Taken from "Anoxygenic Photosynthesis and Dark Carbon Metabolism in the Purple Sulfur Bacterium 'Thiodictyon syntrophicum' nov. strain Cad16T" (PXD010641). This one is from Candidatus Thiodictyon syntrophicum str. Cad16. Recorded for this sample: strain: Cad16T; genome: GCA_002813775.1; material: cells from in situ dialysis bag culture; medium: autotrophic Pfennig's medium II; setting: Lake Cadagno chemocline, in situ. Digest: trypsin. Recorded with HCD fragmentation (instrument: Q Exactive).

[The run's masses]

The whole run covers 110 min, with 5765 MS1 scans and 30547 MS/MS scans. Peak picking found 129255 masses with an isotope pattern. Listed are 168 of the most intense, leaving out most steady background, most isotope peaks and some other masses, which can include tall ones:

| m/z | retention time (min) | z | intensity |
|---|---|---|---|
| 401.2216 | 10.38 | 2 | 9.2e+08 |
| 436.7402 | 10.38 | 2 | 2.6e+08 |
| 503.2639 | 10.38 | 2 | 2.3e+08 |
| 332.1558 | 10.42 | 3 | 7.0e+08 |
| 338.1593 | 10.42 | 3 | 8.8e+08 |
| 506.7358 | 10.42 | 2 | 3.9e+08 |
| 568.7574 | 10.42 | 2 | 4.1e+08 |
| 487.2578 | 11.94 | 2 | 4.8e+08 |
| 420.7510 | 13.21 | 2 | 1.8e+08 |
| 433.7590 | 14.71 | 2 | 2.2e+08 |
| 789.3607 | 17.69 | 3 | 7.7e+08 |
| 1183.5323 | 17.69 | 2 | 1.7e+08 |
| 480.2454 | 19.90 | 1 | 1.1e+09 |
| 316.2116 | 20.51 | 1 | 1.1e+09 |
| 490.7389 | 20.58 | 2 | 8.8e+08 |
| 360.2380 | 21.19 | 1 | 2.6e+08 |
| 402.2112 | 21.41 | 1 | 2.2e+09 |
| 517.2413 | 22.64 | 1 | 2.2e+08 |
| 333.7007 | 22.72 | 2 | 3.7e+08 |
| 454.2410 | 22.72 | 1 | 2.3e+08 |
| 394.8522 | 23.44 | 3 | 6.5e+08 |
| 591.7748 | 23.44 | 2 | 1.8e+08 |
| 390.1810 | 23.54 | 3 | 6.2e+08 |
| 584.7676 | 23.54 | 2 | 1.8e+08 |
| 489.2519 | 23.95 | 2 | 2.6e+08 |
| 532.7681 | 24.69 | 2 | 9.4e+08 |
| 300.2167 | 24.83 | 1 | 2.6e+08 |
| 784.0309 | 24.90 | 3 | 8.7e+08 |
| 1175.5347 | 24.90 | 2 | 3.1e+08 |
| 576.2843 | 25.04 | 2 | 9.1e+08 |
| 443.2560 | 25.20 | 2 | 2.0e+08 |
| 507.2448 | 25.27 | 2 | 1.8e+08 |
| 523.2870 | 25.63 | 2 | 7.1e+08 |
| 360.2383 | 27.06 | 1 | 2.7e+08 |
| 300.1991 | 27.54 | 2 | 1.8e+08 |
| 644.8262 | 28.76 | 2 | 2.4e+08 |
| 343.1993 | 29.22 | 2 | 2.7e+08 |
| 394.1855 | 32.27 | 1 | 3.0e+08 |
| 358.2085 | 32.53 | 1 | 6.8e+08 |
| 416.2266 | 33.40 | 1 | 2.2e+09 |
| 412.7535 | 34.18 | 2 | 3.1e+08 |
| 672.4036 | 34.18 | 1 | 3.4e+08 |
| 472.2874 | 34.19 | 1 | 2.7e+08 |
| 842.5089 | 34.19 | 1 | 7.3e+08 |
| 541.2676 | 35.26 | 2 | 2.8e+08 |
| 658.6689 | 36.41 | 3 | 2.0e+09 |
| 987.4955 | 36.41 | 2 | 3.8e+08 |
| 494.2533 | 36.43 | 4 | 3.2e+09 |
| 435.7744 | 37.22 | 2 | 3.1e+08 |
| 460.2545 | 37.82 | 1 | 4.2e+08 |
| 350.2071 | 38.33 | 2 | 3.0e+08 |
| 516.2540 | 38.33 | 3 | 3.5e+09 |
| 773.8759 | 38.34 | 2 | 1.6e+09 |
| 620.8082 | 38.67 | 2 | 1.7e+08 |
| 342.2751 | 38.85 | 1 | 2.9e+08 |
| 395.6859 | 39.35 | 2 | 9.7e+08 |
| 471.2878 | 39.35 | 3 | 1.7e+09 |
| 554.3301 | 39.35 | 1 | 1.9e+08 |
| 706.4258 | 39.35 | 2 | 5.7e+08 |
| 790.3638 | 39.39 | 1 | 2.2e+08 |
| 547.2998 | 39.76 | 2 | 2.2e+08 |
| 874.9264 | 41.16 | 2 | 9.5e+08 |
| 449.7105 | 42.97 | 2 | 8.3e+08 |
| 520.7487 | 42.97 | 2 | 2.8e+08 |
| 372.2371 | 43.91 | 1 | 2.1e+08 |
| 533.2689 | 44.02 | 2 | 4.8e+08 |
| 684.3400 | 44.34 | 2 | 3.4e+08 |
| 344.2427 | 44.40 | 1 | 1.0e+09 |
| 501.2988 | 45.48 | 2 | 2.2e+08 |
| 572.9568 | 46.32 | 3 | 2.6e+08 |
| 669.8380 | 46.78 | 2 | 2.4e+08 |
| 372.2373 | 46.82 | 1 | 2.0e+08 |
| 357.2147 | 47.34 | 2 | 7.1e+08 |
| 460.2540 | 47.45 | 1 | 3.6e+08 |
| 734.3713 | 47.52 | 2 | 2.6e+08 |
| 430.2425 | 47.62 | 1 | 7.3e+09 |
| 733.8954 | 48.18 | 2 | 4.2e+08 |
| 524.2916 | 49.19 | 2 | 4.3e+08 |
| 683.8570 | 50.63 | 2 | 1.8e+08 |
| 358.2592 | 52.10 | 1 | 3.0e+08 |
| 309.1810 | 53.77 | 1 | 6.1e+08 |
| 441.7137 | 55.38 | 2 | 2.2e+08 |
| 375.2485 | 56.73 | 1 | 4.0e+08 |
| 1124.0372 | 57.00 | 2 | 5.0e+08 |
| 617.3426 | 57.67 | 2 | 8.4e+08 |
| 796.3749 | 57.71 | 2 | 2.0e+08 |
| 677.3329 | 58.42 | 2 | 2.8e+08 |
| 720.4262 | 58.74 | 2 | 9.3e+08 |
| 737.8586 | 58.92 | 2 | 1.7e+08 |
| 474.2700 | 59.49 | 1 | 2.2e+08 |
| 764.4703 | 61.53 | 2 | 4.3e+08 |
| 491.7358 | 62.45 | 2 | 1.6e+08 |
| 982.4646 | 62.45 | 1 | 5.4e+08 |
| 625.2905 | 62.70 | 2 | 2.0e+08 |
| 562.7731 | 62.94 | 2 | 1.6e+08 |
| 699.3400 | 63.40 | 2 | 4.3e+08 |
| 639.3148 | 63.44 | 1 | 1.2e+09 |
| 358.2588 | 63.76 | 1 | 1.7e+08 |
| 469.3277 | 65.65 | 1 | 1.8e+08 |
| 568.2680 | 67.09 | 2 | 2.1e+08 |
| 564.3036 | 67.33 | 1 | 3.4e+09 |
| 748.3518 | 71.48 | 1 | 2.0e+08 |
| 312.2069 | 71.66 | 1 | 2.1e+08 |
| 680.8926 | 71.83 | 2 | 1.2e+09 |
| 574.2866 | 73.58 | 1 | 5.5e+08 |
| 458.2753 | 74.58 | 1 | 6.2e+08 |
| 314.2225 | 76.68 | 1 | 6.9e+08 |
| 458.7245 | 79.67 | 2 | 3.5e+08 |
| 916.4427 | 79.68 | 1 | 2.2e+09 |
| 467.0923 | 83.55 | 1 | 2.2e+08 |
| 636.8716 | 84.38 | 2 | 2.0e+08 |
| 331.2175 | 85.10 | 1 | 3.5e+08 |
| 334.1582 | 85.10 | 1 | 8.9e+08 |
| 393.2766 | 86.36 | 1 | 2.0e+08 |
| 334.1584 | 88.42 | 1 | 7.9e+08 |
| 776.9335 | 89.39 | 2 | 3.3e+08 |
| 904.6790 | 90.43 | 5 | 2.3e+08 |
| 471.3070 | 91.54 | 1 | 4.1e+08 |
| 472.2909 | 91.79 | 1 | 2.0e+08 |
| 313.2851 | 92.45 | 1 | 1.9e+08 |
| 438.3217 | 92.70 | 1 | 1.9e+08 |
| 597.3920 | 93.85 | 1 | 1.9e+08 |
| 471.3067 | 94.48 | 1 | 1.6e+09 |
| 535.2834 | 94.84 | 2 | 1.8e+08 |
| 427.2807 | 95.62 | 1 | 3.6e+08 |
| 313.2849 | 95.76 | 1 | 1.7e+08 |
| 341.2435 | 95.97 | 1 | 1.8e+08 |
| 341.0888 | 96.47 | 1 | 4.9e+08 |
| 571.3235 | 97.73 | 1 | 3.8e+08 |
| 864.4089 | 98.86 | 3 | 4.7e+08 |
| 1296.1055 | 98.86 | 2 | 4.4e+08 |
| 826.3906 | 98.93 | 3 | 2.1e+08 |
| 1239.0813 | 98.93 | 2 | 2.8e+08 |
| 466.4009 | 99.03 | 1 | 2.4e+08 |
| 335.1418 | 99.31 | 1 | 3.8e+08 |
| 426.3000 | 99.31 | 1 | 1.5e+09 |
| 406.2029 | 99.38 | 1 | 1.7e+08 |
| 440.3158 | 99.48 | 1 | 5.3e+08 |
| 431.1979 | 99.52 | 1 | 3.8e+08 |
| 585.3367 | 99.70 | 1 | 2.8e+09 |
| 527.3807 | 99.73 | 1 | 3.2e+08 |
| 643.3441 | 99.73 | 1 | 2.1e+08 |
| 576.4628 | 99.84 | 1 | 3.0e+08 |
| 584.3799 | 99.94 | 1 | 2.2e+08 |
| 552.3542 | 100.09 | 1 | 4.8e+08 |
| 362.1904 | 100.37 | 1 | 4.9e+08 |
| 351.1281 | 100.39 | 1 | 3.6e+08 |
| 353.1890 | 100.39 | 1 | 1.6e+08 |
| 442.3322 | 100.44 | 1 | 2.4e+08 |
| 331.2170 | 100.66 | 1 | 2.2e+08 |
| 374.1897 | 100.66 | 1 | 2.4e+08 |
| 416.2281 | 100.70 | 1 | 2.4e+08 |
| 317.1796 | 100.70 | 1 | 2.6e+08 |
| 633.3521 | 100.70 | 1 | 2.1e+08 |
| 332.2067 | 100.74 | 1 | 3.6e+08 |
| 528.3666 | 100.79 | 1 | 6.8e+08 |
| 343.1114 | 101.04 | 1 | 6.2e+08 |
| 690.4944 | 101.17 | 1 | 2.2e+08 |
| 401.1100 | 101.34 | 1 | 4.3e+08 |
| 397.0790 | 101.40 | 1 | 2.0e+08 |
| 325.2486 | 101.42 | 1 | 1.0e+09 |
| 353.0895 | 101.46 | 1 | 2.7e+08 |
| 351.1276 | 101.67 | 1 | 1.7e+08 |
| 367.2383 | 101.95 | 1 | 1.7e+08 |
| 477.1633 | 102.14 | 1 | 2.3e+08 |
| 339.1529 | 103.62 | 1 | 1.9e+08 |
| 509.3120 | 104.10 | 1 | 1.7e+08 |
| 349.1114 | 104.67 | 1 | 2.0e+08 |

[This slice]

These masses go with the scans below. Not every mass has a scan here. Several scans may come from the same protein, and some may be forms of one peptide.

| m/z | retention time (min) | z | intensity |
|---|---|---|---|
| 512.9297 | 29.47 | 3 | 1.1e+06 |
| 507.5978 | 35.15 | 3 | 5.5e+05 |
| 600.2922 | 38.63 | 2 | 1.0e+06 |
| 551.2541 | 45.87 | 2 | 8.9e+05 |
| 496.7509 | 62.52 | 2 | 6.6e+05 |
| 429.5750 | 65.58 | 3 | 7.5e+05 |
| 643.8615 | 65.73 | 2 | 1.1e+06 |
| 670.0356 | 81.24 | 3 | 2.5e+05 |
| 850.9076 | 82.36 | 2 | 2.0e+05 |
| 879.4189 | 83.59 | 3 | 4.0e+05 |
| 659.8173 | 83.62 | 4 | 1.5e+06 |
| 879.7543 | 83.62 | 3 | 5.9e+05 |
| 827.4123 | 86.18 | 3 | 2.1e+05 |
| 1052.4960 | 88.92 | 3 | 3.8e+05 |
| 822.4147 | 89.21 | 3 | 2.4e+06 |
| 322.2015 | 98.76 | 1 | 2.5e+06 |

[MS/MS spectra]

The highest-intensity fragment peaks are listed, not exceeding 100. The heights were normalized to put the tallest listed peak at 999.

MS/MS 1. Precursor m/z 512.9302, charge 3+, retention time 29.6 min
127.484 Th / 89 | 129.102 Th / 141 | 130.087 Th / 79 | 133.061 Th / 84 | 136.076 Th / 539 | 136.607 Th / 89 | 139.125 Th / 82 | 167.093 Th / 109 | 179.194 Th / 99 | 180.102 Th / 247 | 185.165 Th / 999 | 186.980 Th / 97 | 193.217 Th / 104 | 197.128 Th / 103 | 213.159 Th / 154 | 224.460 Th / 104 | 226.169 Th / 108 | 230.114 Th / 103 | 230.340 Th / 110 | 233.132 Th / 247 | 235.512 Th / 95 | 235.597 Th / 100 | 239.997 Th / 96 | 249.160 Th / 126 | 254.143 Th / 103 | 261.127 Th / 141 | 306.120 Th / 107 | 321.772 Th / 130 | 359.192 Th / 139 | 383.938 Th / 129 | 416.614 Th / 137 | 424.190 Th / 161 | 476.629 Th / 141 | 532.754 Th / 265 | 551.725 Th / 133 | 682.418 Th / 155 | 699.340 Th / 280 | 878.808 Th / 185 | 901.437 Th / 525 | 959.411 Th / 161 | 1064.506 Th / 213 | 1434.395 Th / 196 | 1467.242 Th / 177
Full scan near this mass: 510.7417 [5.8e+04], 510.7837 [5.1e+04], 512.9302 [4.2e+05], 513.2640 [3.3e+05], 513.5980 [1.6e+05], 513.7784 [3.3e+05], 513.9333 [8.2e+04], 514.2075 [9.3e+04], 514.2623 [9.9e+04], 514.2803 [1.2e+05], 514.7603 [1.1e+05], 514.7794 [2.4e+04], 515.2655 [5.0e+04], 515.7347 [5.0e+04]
ID: VLM(+15.99)LYTTGHEQTK (confidence 90%)
Peak identities:
| m/z | ion |
|---|---|
| 699.340 | y6 |
| 901.437 | y8 |
| 1064.506 | y9 |
| 532.754 | y9^2 |
| 213.159 | b2 |
| 129.102 | y1-18 |
| 130.087 | y1-17 |
| 359.192 | y3-17 |
| 180.102 | y3-17^2 |
| 185.165 | a2 |
| 230.114 | int. QT |
| 233.132 | int. LM(+15.99)-28 |
| 261.127 | int. LM(+15.99) |
| 424.190 | int. M(+15.99)LY |
| 136.076 | Imm-Y |

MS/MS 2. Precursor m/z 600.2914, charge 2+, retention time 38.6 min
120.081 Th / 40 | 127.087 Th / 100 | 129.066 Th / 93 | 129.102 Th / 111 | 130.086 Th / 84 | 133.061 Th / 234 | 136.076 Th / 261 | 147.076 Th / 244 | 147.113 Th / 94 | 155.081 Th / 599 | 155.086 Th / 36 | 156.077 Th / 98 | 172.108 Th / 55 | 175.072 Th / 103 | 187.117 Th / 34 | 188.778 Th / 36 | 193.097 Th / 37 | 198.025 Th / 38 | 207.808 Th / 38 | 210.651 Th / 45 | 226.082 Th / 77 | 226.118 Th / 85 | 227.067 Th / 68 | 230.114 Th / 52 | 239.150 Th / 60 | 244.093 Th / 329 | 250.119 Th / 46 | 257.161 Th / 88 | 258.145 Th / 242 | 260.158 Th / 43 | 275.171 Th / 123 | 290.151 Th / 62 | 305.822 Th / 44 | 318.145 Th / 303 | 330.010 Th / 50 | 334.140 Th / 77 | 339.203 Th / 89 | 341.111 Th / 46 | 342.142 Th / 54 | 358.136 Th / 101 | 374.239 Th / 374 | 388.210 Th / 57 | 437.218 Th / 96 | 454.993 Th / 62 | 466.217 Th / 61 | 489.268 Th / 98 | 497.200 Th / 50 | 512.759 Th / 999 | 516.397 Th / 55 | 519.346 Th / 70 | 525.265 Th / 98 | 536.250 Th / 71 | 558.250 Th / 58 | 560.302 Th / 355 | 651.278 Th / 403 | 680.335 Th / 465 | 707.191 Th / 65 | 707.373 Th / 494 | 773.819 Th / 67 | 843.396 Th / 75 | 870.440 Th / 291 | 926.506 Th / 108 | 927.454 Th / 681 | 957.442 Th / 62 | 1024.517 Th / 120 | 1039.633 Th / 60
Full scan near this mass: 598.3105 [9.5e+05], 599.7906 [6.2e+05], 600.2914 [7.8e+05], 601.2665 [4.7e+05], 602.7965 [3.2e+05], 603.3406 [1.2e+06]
ID: SSPGYFADVQK with an M+1 precursor (confidence 99%)
Peak identities:
| m/z | ion |
|---|---|
| 147.113 | y1 |
| 275.171 | y2 |
| 374.239 | y3 |
| 489.268 | y4 |
| 560.302 | y5 |
| 707.373 | y6 |
| 870.440 | y7 |
| 927.454 | y8 |
| 1024.517 | y9 |
| 512.759 | y9^2 |
| 175.072 | b2 |
| 129.102 | y1-18 |
| 130.086 | y1-17 |
| 257.161 | y2-18 |
| 258.145 | y2-17 |
| 147.076 | a2 |
| 127.087 | int. PG-28 |
| 155.081 | int. PG |
| 318.145 | int. PGY |
| 334.140 | int. FAD |
| 536.250 | int. PGYFA |
| 651.278 | int. PGYFAD |
| 120.081 | Imm-F |
| 136.076 | Imm-Y |

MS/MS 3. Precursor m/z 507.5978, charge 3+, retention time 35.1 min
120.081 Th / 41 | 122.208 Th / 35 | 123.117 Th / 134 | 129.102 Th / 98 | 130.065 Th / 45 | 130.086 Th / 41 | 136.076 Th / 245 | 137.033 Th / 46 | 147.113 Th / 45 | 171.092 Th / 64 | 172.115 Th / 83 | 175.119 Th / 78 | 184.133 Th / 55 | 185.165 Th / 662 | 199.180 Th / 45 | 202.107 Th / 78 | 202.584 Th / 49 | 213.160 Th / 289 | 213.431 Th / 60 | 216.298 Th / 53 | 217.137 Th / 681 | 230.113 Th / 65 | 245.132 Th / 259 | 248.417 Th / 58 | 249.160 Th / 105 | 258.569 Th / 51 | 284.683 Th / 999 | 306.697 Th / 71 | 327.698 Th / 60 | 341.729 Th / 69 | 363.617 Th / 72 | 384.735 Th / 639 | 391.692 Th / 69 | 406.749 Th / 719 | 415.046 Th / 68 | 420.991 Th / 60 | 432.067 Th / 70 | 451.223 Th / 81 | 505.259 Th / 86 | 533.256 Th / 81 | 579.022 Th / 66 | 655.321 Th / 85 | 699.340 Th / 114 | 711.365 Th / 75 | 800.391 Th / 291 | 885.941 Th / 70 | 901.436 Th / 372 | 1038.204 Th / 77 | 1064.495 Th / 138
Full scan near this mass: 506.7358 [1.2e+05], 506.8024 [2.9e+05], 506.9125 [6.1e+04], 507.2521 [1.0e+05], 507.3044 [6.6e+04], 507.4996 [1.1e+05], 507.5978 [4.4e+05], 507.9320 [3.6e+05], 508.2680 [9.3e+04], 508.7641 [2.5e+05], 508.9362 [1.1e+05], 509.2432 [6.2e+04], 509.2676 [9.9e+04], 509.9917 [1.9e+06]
Compared with scan 1, the neutral mass is about 16.00 Da lighter. The peaks in common include scan 1's b2, y6, y8 and y9.
ID: VLMLYTTGHEQTK (confidence 99%)
Peak identities:
| m/z | ion |
|---|---|
| 147.113 | y1 |
| 505.259 | y4 |
| 699.340 | y6 |
| 800.391 | y7 |
| 901.436 | y8 |
| 451.223 | y8^2 |
| 1064.495 | y9 |
| 711.365 | y12^2 |
| 213.160 | b2 |
| 129.102 | y1-18 |
| 130.086 | y1-17 |
| 391.692 | y7-18^2 |
| 185.165 | a2 |
| 136.076 | Imm-Y |

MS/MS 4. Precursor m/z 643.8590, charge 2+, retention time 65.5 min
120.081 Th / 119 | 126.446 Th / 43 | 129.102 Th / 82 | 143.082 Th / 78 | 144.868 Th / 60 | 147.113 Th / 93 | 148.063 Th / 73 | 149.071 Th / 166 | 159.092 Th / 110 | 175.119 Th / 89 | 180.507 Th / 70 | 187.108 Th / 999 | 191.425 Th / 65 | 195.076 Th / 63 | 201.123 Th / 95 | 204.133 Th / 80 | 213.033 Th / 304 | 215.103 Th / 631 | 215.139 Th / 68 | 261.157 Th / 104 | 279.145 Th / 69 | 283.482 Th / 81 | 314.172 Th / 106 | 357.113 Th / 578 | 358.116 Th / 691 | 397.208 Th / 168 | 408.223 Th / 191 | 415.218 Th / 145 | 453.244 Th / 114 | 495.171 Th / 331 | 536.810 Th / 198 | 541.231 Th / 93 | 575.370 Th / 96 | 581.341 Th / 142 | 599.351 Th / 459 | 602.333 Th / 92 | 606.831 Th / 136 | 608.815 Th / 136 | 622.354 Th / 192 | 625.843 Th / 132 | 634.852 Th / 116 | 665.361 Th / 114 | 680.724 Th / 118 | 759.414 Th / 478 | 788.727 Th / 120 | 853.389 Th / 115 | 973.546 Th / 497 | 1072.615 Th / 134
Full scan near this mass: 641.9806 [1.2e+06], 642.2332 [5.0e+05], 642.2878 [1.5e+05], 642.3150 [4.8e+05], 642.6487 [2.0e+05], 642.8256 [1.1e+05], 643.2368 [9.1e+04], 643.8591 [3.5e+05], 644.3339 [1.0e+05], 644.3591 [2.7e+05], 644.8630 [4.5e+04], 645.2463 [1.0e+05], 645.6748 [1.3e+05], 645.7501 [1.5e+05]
ID: DVVTLHTIFGGK (confidence 99%)
Peak identities:
| m/z | ion |
|---|---|
| 147.113 | y1 |
| 204.133 | y2 |
| 261.157 | y3 |
| 408.223 | y4 |
| 622.354 | y6 |
| 759.414 | y7 |
| 973.546 | y9 |
| 1072.615 | y10 |
| 536.810 | y10^2 |
| 215.103 | b2 |
| 314.172 | b3 |
| 415.218 | b4 |
| 665.361 | b6 |
| 129.102 | y1-18 |
| 397.208 | b4-18 |
| 187.108 | a2 |
| 634.852 | precursor-18^2 |
| 201.123 | int. VT |
| 215.139 | int. TL |
| 453.244 | int. TLHT |
| 120.081 | Imm-F |

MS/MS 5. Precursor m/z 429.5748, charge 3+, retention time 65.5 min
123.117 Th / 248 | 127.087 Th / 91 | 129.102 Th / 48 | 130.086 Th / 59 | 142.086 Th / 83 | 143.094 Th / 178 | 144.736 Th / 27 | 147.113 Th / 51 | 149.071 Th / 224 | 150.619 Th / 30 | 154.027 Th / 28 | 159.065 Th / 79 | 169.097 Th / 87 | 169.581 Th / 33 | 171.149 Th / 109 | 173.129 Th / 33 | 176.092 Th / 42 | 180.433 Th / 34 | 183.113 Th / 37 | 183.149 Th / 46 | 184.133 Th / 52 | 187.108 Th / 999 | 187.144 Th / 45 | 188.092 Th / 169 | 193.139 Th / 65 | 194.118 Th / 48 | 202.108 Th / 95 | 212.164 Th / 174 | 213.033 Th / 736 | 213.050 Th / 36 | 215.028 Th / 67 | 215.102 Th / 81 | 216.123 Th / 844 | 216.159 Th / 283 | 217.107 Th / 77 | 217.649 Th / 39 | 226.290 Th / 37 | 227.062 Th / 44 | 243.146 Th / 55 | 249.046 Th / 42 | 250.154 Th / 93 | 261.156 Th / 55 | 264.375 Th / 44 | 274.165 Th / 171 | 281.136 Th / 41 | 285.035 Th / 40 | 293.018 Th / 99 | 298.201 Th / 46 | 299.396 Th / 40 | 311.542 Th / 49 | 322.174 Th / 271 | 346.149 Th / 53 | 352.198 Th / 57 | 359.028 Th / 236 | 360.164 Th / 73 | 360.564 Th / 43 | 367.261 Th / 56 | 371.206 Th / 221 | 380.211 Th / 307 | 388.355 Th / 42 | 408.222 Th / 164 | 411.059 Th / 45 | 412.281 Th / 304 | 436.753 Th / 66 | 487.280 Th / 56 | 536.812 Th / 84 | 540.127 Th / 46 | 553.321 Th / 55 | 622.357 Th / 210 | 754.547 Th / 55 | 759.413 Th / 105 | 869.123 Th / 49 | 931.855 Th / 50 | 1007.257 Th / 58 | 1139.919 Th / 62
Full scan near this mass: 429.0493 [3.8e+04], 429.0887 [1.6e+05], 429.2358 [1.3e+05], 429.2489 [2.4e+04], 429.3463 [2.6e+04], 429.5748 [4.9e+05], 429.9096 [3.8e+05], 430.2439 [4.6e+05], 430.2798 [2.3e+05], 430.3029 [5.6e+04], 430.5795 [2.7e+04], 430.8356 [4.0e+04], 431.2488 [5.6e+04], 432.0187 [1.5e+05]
Same neutral mass as scan 4, at another charge and at about the same time. Shared peaks include scan 4's b2, y1, y3, y4, y6, y7 and y10^2.
ID: DVVTLHTIFGGK (confidence 99%)
Peak identities:
| m/z | ion |
|---|---|
| 147.113 | y1 |
| 261.156 | y3 |
| 408.222 | y4 |
| 622.357 | y6 |
| 759.413 | y7 |
| 380.211 | y7^2 |
| 436.753 | y8^2 |
| 487.280 | y9^2 |
| 536.812 | y10^2 |
| 215.102 | b2 |
| 129.102 | y1-18 |
| 130.086 | y1-17 |
| 243.146 | y3-18 |
| 371.206 | y7-18^2 |
| 187.108 | a2 |
| 352.198 | int. TLH |

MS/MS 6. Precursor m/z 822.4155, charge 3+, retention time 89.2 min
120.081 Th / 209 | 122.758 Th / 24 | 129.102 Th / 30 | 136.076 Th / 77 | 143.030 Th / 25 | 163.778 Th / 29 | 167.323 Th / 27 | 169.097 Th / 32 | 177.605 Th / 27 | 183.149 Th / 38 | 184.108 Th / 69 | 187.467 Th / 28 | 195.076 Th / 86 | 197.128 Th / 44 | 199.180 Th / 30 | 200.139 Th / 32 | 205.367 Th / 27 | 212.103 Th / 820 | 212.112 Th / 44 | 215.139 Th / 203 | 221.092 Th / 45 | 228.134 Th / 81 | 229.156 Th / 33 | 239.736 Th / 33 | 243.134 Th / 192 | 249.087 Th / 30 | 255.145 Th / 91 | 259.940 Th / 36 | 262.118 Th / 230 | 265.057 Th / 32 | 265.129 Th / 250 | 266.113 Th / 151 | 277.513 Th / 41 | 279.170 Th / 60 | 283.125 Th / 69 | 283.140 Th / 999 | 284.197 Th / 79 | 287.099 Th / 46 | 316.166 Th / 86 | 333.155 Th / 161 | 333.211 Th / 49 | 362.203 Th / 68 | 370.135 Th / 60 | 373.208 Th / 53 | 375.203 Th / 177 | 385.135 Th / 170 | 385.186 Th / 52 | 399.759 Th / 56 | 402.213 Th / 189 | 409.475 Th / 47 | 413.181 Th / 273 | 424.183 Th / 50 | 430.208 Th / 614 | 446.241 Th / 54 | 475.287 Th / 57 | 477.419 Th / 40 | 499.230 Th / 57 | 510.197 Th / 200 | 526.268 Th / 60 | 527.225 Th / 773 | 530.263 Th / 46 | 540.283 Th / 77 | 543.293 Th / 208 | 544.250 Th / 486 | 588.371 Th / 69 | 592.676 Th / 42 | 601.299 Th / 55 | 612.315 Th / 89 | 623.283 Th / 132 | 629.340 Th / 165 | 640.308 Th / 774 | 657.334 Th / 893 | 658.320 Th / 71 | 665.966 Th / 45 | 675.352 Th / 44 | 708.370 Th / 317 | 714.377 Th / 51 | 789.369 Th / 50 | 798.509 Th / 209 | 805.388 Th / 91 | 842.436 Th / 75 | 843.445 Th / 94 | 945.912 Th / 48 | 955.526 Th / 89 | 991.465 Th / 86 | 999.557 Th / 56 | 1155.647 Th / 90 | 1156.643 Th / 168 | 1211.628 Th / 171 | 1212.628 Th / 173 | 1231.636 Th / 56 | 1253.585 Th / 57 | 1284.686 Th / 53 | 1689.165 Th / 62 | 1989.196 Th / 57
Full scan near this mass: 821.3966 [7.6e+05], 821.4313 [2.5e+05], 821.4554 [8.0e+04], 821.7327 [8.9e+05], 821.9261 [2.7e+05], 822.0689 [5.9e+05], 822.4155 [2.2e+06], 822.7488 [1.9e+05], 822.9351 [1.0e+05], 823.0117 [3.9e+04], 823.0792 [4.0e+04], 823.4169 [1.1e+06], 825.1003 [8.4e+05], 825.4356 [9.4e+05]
ID: MRDFVDQVYVPDTLAIAGYYK with an M+1 precursor (confidence 60%)
Peak identities:
| m/z | ion |
|---|---|
| 530.263 | y4 |
| 601.299 | y5 |
| 714.377 | y6 |
| 999.557 | y9 |
| 1211.628 | y11 |
| 991.465 | b8 |
| 1253.585 | b10 |
| 129.102 | y1-18 |
| 842.436 | y15-17^2 |
| 120.081 | Imm-F |
| 136.076 | Imm-Y |
| 1212.628 | y11 isotope |

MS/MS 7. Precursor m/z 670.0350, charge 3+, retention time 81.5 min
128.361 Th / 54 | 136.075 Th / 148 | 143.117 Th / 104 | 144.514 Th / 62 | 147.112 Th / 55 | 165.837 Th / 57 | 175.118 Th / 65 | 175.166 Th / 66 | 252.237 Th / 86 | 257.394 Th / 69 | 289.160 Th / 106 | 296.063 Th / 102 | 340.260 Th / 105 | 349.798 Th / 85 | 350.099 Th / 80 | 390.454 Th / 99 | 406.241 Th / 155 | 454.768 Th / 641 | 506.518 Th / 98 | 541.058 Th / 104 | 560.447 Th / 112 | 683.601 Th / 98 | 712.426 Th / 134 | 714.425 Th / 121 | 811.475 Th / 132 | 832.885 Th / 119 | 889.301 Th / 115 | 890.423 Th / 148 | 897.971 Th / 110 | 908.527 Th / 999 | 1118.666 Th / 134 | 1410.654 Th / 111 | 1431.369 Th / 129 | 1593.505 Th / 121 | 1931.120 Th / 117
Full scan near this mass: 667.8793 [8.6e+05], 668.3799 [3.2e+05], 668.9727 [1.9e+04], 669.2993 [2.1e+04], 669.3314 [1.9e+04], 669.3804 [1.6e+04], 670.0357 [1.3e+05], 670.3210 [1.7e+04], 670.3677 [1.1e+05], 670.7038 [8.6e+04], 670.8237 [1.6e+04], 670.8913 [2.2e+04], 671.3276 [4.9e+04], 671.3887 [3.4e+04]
ID: AVEDALQYPIPPNAQLIR (confidence 90%)
Peak identities:
| m/z | ion |
|---|---|
| 175.118 | y1 |
| 714.425 | y6 |
| 811.475 | y7 |
| 406.241 | y7^2 |
| 908.527 | y8 |
| 454.768 | y8^2 |
| 1118.666 | y10 |
| 890.423 | b8 |
| 143.117 | a2 |
| 136.075 | Imm-Y |

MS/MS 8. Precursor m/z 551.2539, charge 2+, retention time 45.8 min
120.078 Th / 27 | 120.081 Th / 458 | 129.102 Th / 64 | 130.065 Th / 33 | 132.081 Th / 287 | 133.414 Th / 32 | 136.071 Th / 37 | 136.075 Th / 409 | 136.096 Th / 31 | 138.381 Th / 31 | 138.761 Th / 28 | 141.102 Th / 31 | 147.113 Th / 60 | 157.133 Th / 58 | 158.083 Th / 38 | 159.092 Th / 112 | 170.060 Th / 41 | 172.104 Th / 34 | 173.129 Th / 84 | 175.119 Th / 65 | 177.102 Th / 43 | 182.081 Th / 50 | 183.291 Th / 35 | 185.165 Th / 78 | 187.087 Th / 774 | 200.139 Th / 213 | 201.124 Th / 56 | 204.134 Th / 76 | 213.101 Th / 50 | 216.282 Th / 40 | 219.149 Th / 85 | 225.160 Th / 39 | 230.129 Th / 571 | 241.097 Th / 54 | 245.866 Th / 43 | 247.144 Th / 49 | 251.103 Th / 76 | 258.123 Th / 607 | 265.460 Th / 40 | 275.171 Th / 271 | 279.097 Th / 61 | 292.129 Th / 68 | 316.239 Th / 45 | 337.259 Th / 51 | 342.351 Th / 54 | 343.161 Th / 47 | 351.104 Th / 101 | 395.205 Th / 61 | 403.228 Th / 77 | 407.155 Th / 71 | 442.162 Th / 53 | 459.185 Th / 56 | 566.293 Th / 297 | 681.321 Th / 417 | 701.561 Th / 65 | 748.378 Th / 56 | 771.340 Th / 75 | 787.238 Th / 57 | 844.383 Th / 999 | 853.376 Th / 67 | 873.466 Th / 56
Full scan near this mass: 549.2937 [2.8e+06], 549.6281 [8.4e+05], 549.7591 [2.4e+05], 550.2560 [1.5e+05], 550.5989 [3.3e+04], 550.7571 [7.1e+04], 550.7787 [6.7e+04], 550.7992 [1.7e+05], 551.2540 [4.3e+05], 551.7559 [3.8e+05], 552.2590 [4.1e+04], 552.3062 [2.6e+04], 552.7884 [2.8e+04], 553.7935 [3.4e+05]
ID: AWYDYQAGK (confidence 99%)
Peak identities:
| m/z | ion |
|---|---|
| 147.113 | y1 |
| 204.134 | y2 |
| 275.171 | y3 |
| 403.228 | y4 |
| 566.293 | y5 |
| 681.321 | y6 |
| 844.383 | y7 |
| 258.123 | b2 |
| 129.102 | y1-18 |
| 230.129 | a2 |
| 251.103 | int. YD-28 |
| 279.097 | int. YD |
| 292.129 | int. YQ |
| 407.155 | int. DYQ |
| 442.162 | int. YDY |
| 136.075 | Imm-Y |
| 159.092 | Imm-W |

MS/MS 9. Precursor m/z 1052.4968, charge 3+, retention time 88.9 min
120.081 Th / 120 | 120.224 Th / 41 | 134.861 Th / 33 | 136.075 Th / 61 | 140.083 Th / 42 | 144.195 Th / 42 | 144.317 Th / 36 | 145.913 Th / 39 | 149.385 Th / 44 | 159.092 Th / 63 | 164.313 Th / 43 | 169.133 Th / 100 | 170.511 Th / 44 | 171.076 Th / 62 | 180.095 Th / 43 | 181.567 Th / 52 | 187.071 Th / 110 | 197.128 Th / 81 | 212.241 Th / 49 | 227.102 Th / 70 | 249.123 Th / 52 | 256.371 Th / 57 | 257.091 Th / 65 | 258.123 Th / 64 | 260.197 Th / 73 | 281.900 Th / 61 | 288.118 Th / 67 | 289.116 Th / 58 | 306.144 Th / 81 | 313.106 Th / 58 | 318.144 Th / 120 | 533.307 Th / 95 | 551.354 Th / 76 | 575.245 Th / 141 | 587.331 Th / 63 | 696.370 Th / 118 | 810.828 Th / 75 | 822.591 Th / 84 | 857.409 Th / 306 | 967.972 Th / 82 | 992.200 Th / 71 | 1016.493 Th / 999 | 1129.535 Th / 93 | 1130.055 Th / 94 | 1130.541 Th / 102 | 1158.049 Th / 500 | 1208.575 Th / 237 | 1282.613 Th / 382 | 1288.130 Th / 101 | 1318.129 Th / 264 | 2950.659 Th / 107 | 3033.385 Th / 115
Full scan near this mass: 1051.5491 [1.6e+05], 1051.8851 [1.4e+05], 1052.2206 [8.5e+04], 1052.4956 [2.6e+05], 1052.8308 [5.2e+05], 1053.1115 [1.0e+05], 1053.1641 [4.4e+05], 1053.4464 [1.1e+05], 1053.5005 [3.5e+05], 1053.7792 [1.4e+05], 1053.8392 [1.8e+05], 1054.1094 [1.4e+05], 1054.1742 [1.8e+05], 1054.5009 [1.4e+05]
ID: GETSFAFTGPEPPYEHLNVEQEYSWLK (confidence 90%)
Peak identities:
| m/z | ion |
|---|---|
| 260.197 | y2 |
| 533.307 | y4 |
| 696.370 | y5 |
| 967.972 | y15^2 |
| 1016.493 | y16^2 |
| 1129.535 | y18^2 |
| 1158.049 | y19^2 |
| 1208.575 | y20^2 |
| 187.071 | b2 |
| 288.118 | b3 |
| 575.245 | b6-18 |
| 227.102 | int. PE |
| 249.123 | int. FT |
| 306.144 | int. SFA |
| 120.081 | Imm-F |
| 136.075 | Imm-Y |
| 159.092 | Imm-W |

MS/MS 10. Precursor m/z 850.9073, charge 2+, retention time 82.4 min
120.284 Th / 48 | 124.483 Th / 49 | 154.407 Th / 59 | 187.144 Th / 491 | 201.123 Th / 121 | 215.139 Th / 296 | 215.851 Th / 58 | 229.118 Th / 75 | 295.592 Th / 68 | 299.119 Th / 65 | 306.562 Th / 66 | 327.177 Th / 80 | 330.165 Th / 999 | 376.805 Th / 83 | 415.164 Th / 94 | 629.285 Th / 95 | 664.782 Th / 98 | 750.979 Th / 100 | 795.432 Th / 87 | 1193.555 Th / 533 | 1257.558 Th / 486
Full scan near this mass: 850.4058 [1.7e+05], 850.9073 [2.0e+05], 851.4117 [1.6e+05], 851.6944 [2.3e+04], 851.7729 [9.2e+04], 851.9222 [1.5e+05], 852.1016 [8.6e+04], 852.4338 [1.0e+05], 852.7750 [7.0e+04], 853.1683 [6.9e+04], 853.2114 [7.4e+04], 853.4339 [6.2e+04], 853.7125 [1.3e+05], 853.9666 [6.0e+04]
ID: TLDLPM(+15.99)DALYSTMGR with an M+1 precursor (confidence 35%) / TLDLPMDALYSTM(+15.99)GR with an M+1 precursor (confidence 25%)
Positional isomers that this scan does not fully resolve.
Peak identities under the best match:
| m/z | ion |
|---|---|
| 1257.558 | y11 |
| 629.285 | y11^2 |
| 215.139 | b2 |
| 330.165 | b3 |
| 1193.555 | y11-64 |
| 187.144 | a2 |
| 201.123 | int. LD-28 |
| 229.118 | int. LD |

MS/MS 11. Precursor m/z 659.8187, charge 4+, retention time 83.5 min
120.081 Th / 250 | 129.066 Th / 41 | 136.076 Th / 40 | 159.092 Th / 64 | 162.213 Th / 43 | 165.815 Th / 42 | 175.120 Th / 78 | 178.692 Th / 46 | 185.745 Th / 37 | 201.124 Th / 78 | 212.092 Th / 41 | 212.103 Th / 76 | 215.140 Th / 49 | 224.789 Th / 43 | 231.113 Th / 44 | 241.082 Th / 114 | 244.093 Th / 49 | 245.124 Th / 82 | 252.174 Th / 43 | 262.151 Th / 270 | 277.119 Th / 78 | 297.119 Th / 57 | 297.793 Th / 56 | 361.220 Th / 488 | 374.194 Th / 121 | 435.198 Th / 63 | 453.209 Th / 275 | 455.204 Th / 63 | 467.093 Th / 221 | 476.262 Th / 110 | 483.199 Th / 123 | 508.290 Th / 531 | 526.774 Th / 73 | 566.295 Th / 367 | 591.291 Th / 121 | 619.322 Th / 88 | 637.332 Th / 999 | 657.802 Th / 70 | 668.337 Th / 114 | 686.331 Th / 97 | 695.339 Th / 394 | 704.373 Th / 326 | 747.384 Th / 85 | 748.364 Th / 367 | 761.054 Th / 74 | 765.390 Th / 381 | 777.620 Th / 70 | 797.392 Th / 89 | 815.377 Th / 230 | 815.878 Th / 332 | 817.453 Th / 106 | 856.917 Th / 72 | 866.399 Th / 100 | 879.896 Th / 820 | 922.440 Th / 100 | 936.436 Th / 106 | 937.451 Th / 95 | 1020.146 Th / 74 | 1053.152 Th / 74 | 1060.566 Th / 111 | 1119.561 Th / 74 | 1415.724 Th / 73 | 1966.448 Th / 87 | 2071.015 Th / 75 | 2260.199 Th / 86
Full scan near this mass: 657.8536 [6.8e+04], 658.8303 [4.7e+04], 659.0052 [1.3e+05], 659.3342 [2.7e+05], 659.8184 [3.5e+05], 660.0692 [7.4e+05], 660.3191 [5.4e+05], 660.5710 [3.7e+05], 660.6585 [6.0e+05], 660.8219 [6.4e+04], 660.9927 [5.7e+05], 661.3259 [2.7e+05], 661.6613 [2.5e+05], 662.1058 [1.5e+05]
ID: DLSHIEPVDLHDEEEIQEFVSR (confidence 99%)
Peak identities:
| m/z | ion |
|---|---|
| 175.120 | y1 |
| 262.151 | y2 |
| 361.220 | y3 |
| 508.290 | y4 |
| 637.332 | y5 |
| 765.390 | y6 |
| 453.209 | b4 |
| 566.295 | b5 |
| 695.339 | b6 |
| 1119.561 | b10 |
| 686.331 | b12^2 |
| 815.377 | b14^2 |
| 879.896 | b15^2 |
| 936.436 | b16^2 |
| 245.124 | y2-17 |
| 619.322 | y5-18 |
| 747.384 | y6-18 |
| 748.364 | y6-17 |
| 374.194 | y6-18^2 |
| 435.198 | b4-18 |
| 201.124 | a2 |
| 277.119 | int. EF |
| 120.081 | Imm-F |
| 815.878 | b14^2 isotope |

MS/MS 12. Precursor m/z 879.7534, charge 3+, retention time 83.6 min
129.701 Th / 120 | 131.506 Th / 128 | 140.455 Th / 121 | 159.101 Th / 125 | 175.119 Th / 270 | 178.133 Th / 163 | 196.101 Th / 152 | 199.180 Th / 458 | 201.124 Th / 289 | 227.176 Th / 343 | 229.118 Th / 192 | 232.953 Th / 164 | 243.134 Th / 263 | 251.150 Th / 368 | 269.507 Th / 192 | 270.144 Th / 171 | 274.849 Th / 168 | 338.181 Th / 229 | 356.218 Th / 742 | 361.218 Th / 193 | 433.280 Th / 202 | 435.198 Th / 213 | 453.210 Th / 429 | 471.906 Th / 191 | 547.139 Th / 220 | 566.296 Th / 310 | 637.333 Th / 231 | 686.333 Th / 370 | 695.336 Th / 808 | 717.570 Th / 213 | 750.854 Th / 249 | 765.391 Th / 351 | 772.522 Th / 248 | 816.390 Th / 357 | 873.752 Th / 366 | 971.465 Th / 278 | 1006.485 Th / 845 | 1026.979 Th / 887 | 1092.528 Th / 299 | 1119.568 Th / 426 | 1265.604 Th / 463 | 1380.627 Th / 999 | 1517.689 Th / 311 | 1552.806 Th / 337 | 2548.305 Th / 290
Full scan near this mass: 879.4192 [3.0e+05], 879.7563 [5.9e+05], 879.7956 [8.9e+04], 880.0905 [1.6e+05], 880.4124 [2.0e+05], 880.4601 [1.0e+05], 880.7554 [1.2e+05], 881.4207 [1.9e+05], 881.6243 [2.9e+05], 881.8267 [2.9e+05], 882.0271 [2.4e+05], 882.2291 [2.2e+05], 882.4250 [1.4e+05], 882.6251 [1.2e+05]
ID: DLSHIEPVDLHDEEEIQEFVSR with an M+1 precursor (confidence 99%)
Peak identities:
| m/z | ion |
|---|---|
| 175.119 | y1 |
| 361.218 | y3 |
| 637.333 | y5 |
| 765.391 | y6 |
| 1265.604 | y10 |
| 1380.627 | y11 |
| 1517.689 | y12 |
| 971.465 | y16^2 |
| 1092.528 | y18^2 |
| 229.118 | b2 |
| 453.210 | b4 |
| 566.296 | b5 |
| 695.336 | b6 |
| 1006.485 | b9 |
| 1119.568 | b10 |
| 686.333 | b12^2 |
| 750.854 | b13^2 |
| 1026.979 | y17-18^2 |
| 435.198 | b4-18 |
| 201.124 | a2 |
| 873.752 | precursor-17^3 |
| 243.134 | int. IE |
| 251.150 | int. HI |
| 338.181 | int. LSH |

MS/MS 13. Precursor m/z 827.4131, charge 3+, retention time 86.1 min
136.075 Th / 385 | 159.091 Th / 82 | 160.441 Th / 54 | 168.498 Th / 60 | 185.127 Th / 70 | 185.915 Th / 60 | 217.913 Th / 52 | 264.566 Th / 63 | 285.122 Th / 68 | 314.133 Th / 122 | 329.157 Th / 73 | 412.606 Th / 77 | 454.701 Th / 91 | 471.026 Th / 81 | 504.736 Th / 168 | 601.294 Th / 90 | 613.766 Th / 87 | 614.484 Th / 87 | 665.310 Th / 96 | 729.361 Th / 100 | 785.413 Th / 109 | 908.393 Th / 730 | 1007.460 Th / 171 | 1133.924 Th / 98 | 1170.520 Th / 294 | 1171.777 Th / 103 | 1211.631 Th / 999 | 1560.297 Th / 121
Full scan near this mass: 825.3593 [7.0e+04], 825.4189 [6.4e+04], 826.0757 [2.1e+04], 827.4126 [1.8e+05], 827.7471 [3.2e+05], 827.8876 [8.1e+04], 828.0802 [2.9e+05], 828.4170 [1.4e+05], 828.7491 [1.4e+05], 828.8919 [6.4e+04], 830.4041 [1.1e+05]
ID: M(+15.99)RDFVDQVYVPDTLAIAGYYK (confidence 90%)
Peak identities:
| m/z | ion |
|---|---|
| 601.294 | y5 |
| 785.413 | y7 |
| 1211.631 | y11 |
| 665.310 | b5 |
| 908.393 | b7 |
| 454.701 | b7^2 |
| 1007.460 | b8 |
| 1170.520 | b9 |
| 185.127 | int. LA |
| 314.133 | int. PDT |
| 136.075 | Imm-Y |

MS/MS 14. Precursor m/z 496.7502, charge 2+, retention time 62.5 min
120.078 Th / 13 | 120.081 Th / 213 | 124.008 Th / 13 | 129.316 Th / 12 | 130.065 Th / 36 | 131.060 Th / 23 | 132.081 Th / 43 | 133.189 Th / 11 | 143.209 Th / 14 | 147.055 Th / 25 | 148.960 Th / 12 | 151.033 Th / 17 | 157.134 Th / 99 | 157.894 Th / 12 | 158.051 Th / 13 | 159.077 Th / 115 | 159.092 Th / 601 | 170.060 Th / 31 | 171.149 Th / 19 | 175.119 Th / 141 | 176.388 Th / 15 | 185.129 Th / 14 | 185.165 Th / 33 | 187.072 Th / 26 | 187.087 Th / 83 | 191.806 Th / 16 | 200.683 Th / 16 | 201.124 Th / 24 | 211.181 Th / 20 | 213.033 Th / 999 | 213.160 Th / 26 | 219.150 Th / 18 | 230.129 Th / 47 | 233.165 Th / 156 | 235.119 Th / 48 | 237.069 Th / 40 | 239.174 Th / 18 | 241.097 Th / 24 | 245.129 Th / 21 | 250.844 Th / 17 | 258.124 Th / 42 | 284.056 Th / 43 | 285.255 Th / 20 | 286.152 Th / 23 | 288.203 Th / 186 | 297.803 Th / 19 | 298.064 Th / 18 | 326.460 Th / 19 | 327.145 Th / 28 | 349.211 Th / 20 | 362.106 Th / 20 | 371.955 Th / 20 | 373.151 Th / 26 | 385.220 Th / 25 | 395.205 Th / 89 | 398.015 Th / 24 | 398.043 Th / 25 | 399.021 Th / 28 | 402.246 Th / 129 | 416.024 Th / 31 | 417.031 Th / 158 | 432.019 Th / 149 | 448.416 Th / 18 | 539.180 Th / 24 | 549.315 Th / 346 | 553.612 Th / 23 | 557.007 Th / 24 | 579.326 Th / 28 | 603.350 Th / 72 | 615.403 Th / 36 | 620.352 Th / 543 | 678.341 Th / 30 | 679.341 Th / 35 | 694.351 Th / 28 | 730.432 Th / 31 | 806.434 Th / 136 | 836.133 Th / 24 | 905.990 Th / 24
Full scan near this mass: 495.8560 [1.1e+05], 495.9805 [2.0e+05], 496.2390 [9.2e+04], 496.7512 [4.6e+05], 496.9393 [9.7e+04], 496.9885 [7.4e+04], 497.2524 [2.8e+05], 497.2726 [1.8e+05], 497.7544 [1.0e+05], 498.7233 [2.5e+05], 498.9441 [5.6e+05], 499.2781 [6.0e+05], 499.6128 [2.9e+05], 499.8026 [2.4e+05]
ID: DAWAFVQR (confidence 99%)
Peak identities:
| m/z | ion |
|---|---|
| 175.119 | y1 |
| 402.246 | y3 |
| 549.315 | y4 |
| 620.352 | y5 |
| 806.434 | y6 |
| 187.072 | b2 |
| 373.151 | b3 |
| 286.152 | y2-17 |
| 385.220 | y3-17 |
| 395.205 | y6-17^2 |
| 159.077 | a2 |
| 230.129 | int. AW-28 |
| 258.124 | int. AW |
| 120.081 | Imm-F |
| 159.092 | Imm-W |

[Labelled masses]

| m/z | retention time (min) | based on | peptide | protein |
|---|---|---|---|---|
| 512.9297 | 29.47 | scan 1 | VLM(+15.99)LYTTGHEQTK | Uptake hydrogenase large subunit (A0A2K8UB45) |
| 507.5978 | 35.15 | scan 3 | VLMLYTTGHEQTK | Uptake hydrogenase large subunit (A0A2K8UB45) |
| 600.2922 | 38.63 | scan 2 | SSPGYFADVQK with an M+1 precursor | Uptake hydrogenase large subunit (A0A2K8UB45) |
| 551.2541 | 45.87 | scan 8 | AWYDYQAGK | Uptake hydrogenase large subunit (A0A2K8UB45) |
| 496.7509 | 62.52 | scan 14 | DAWAFVQR | Uptake hydrogenase large subunit (A0A2K8UB45) |
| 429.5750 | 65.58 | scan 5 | DVVTLHTIFGGK | Uptake hydrogenase large subunit (A0A2K8UB45) |
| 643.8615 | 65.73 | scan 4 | DVVTLHTIFGGK | Uptake hydrogenase large subunit (A0A2K8UB45) |
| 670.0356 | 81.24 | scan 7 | AVEDALQYPIPPNAQLIR | Uptake hydrogenase large subunit (A0A2K8UB45) |
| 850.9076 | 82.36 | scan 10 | TLDLPM(+15.99)DALYSTMGR with an M+1 precursor (only a guess) | Uptake hydrogenase large subunit (A0A2K8UB45), if the peptide is right |
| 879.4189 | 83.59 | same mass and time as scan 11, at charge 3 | DLSHIEPVDLHDEEEIQEFVSR | Uptake hydrogenase large subunit (A0A2K8UB45) |
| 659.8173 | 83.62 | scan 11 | DLSHIEPVDLHDEEEIQEFVSR | Uptake hydrogenase large subunit (A0A2K8UB45) |
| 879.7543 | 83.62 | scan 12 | DLSHIEPVDLHDEEEIQEFVSR with an M+1 precursor | Uptake hydrogenase large subunit (A0A2K8UB45) |
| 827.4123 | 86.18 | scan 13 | M(+15.99)RDFVDQVYVPDTLAIAGYYK | Uptake hydrogenase large subunit (A0A2K8UB45) |
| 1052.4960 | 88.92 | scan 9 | GETSFAFTGPEPPYEHLNVEQEYSWLK | Uptake hydrogenase large subunit (A0A2K8UB45) |
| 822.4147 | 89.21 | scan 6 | MRDFVDQVYVPDTLAIAGYYK with an M+1 precursor (uncertain) | Uptake hydrogenase large subunit (A0A2K8UB45), if the peptide is right |
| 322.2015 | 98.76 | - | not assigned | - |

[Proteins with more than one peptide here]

- Scans 1, 2, 3, 4, 5, 7, 8, 9, 11, 12, 13 and 14: 9 peptides of Uptake hydrogenase large subunit (THSYN_18905, A0A2K8UB45, Candidatus Thiodictyon). These scans cover residues 52-59, 75-92, 143-153, 200-211, 253-273, 313-343, 352-378 and 395-407 of its 576 residues. Scans 6 and 10 may belong here too.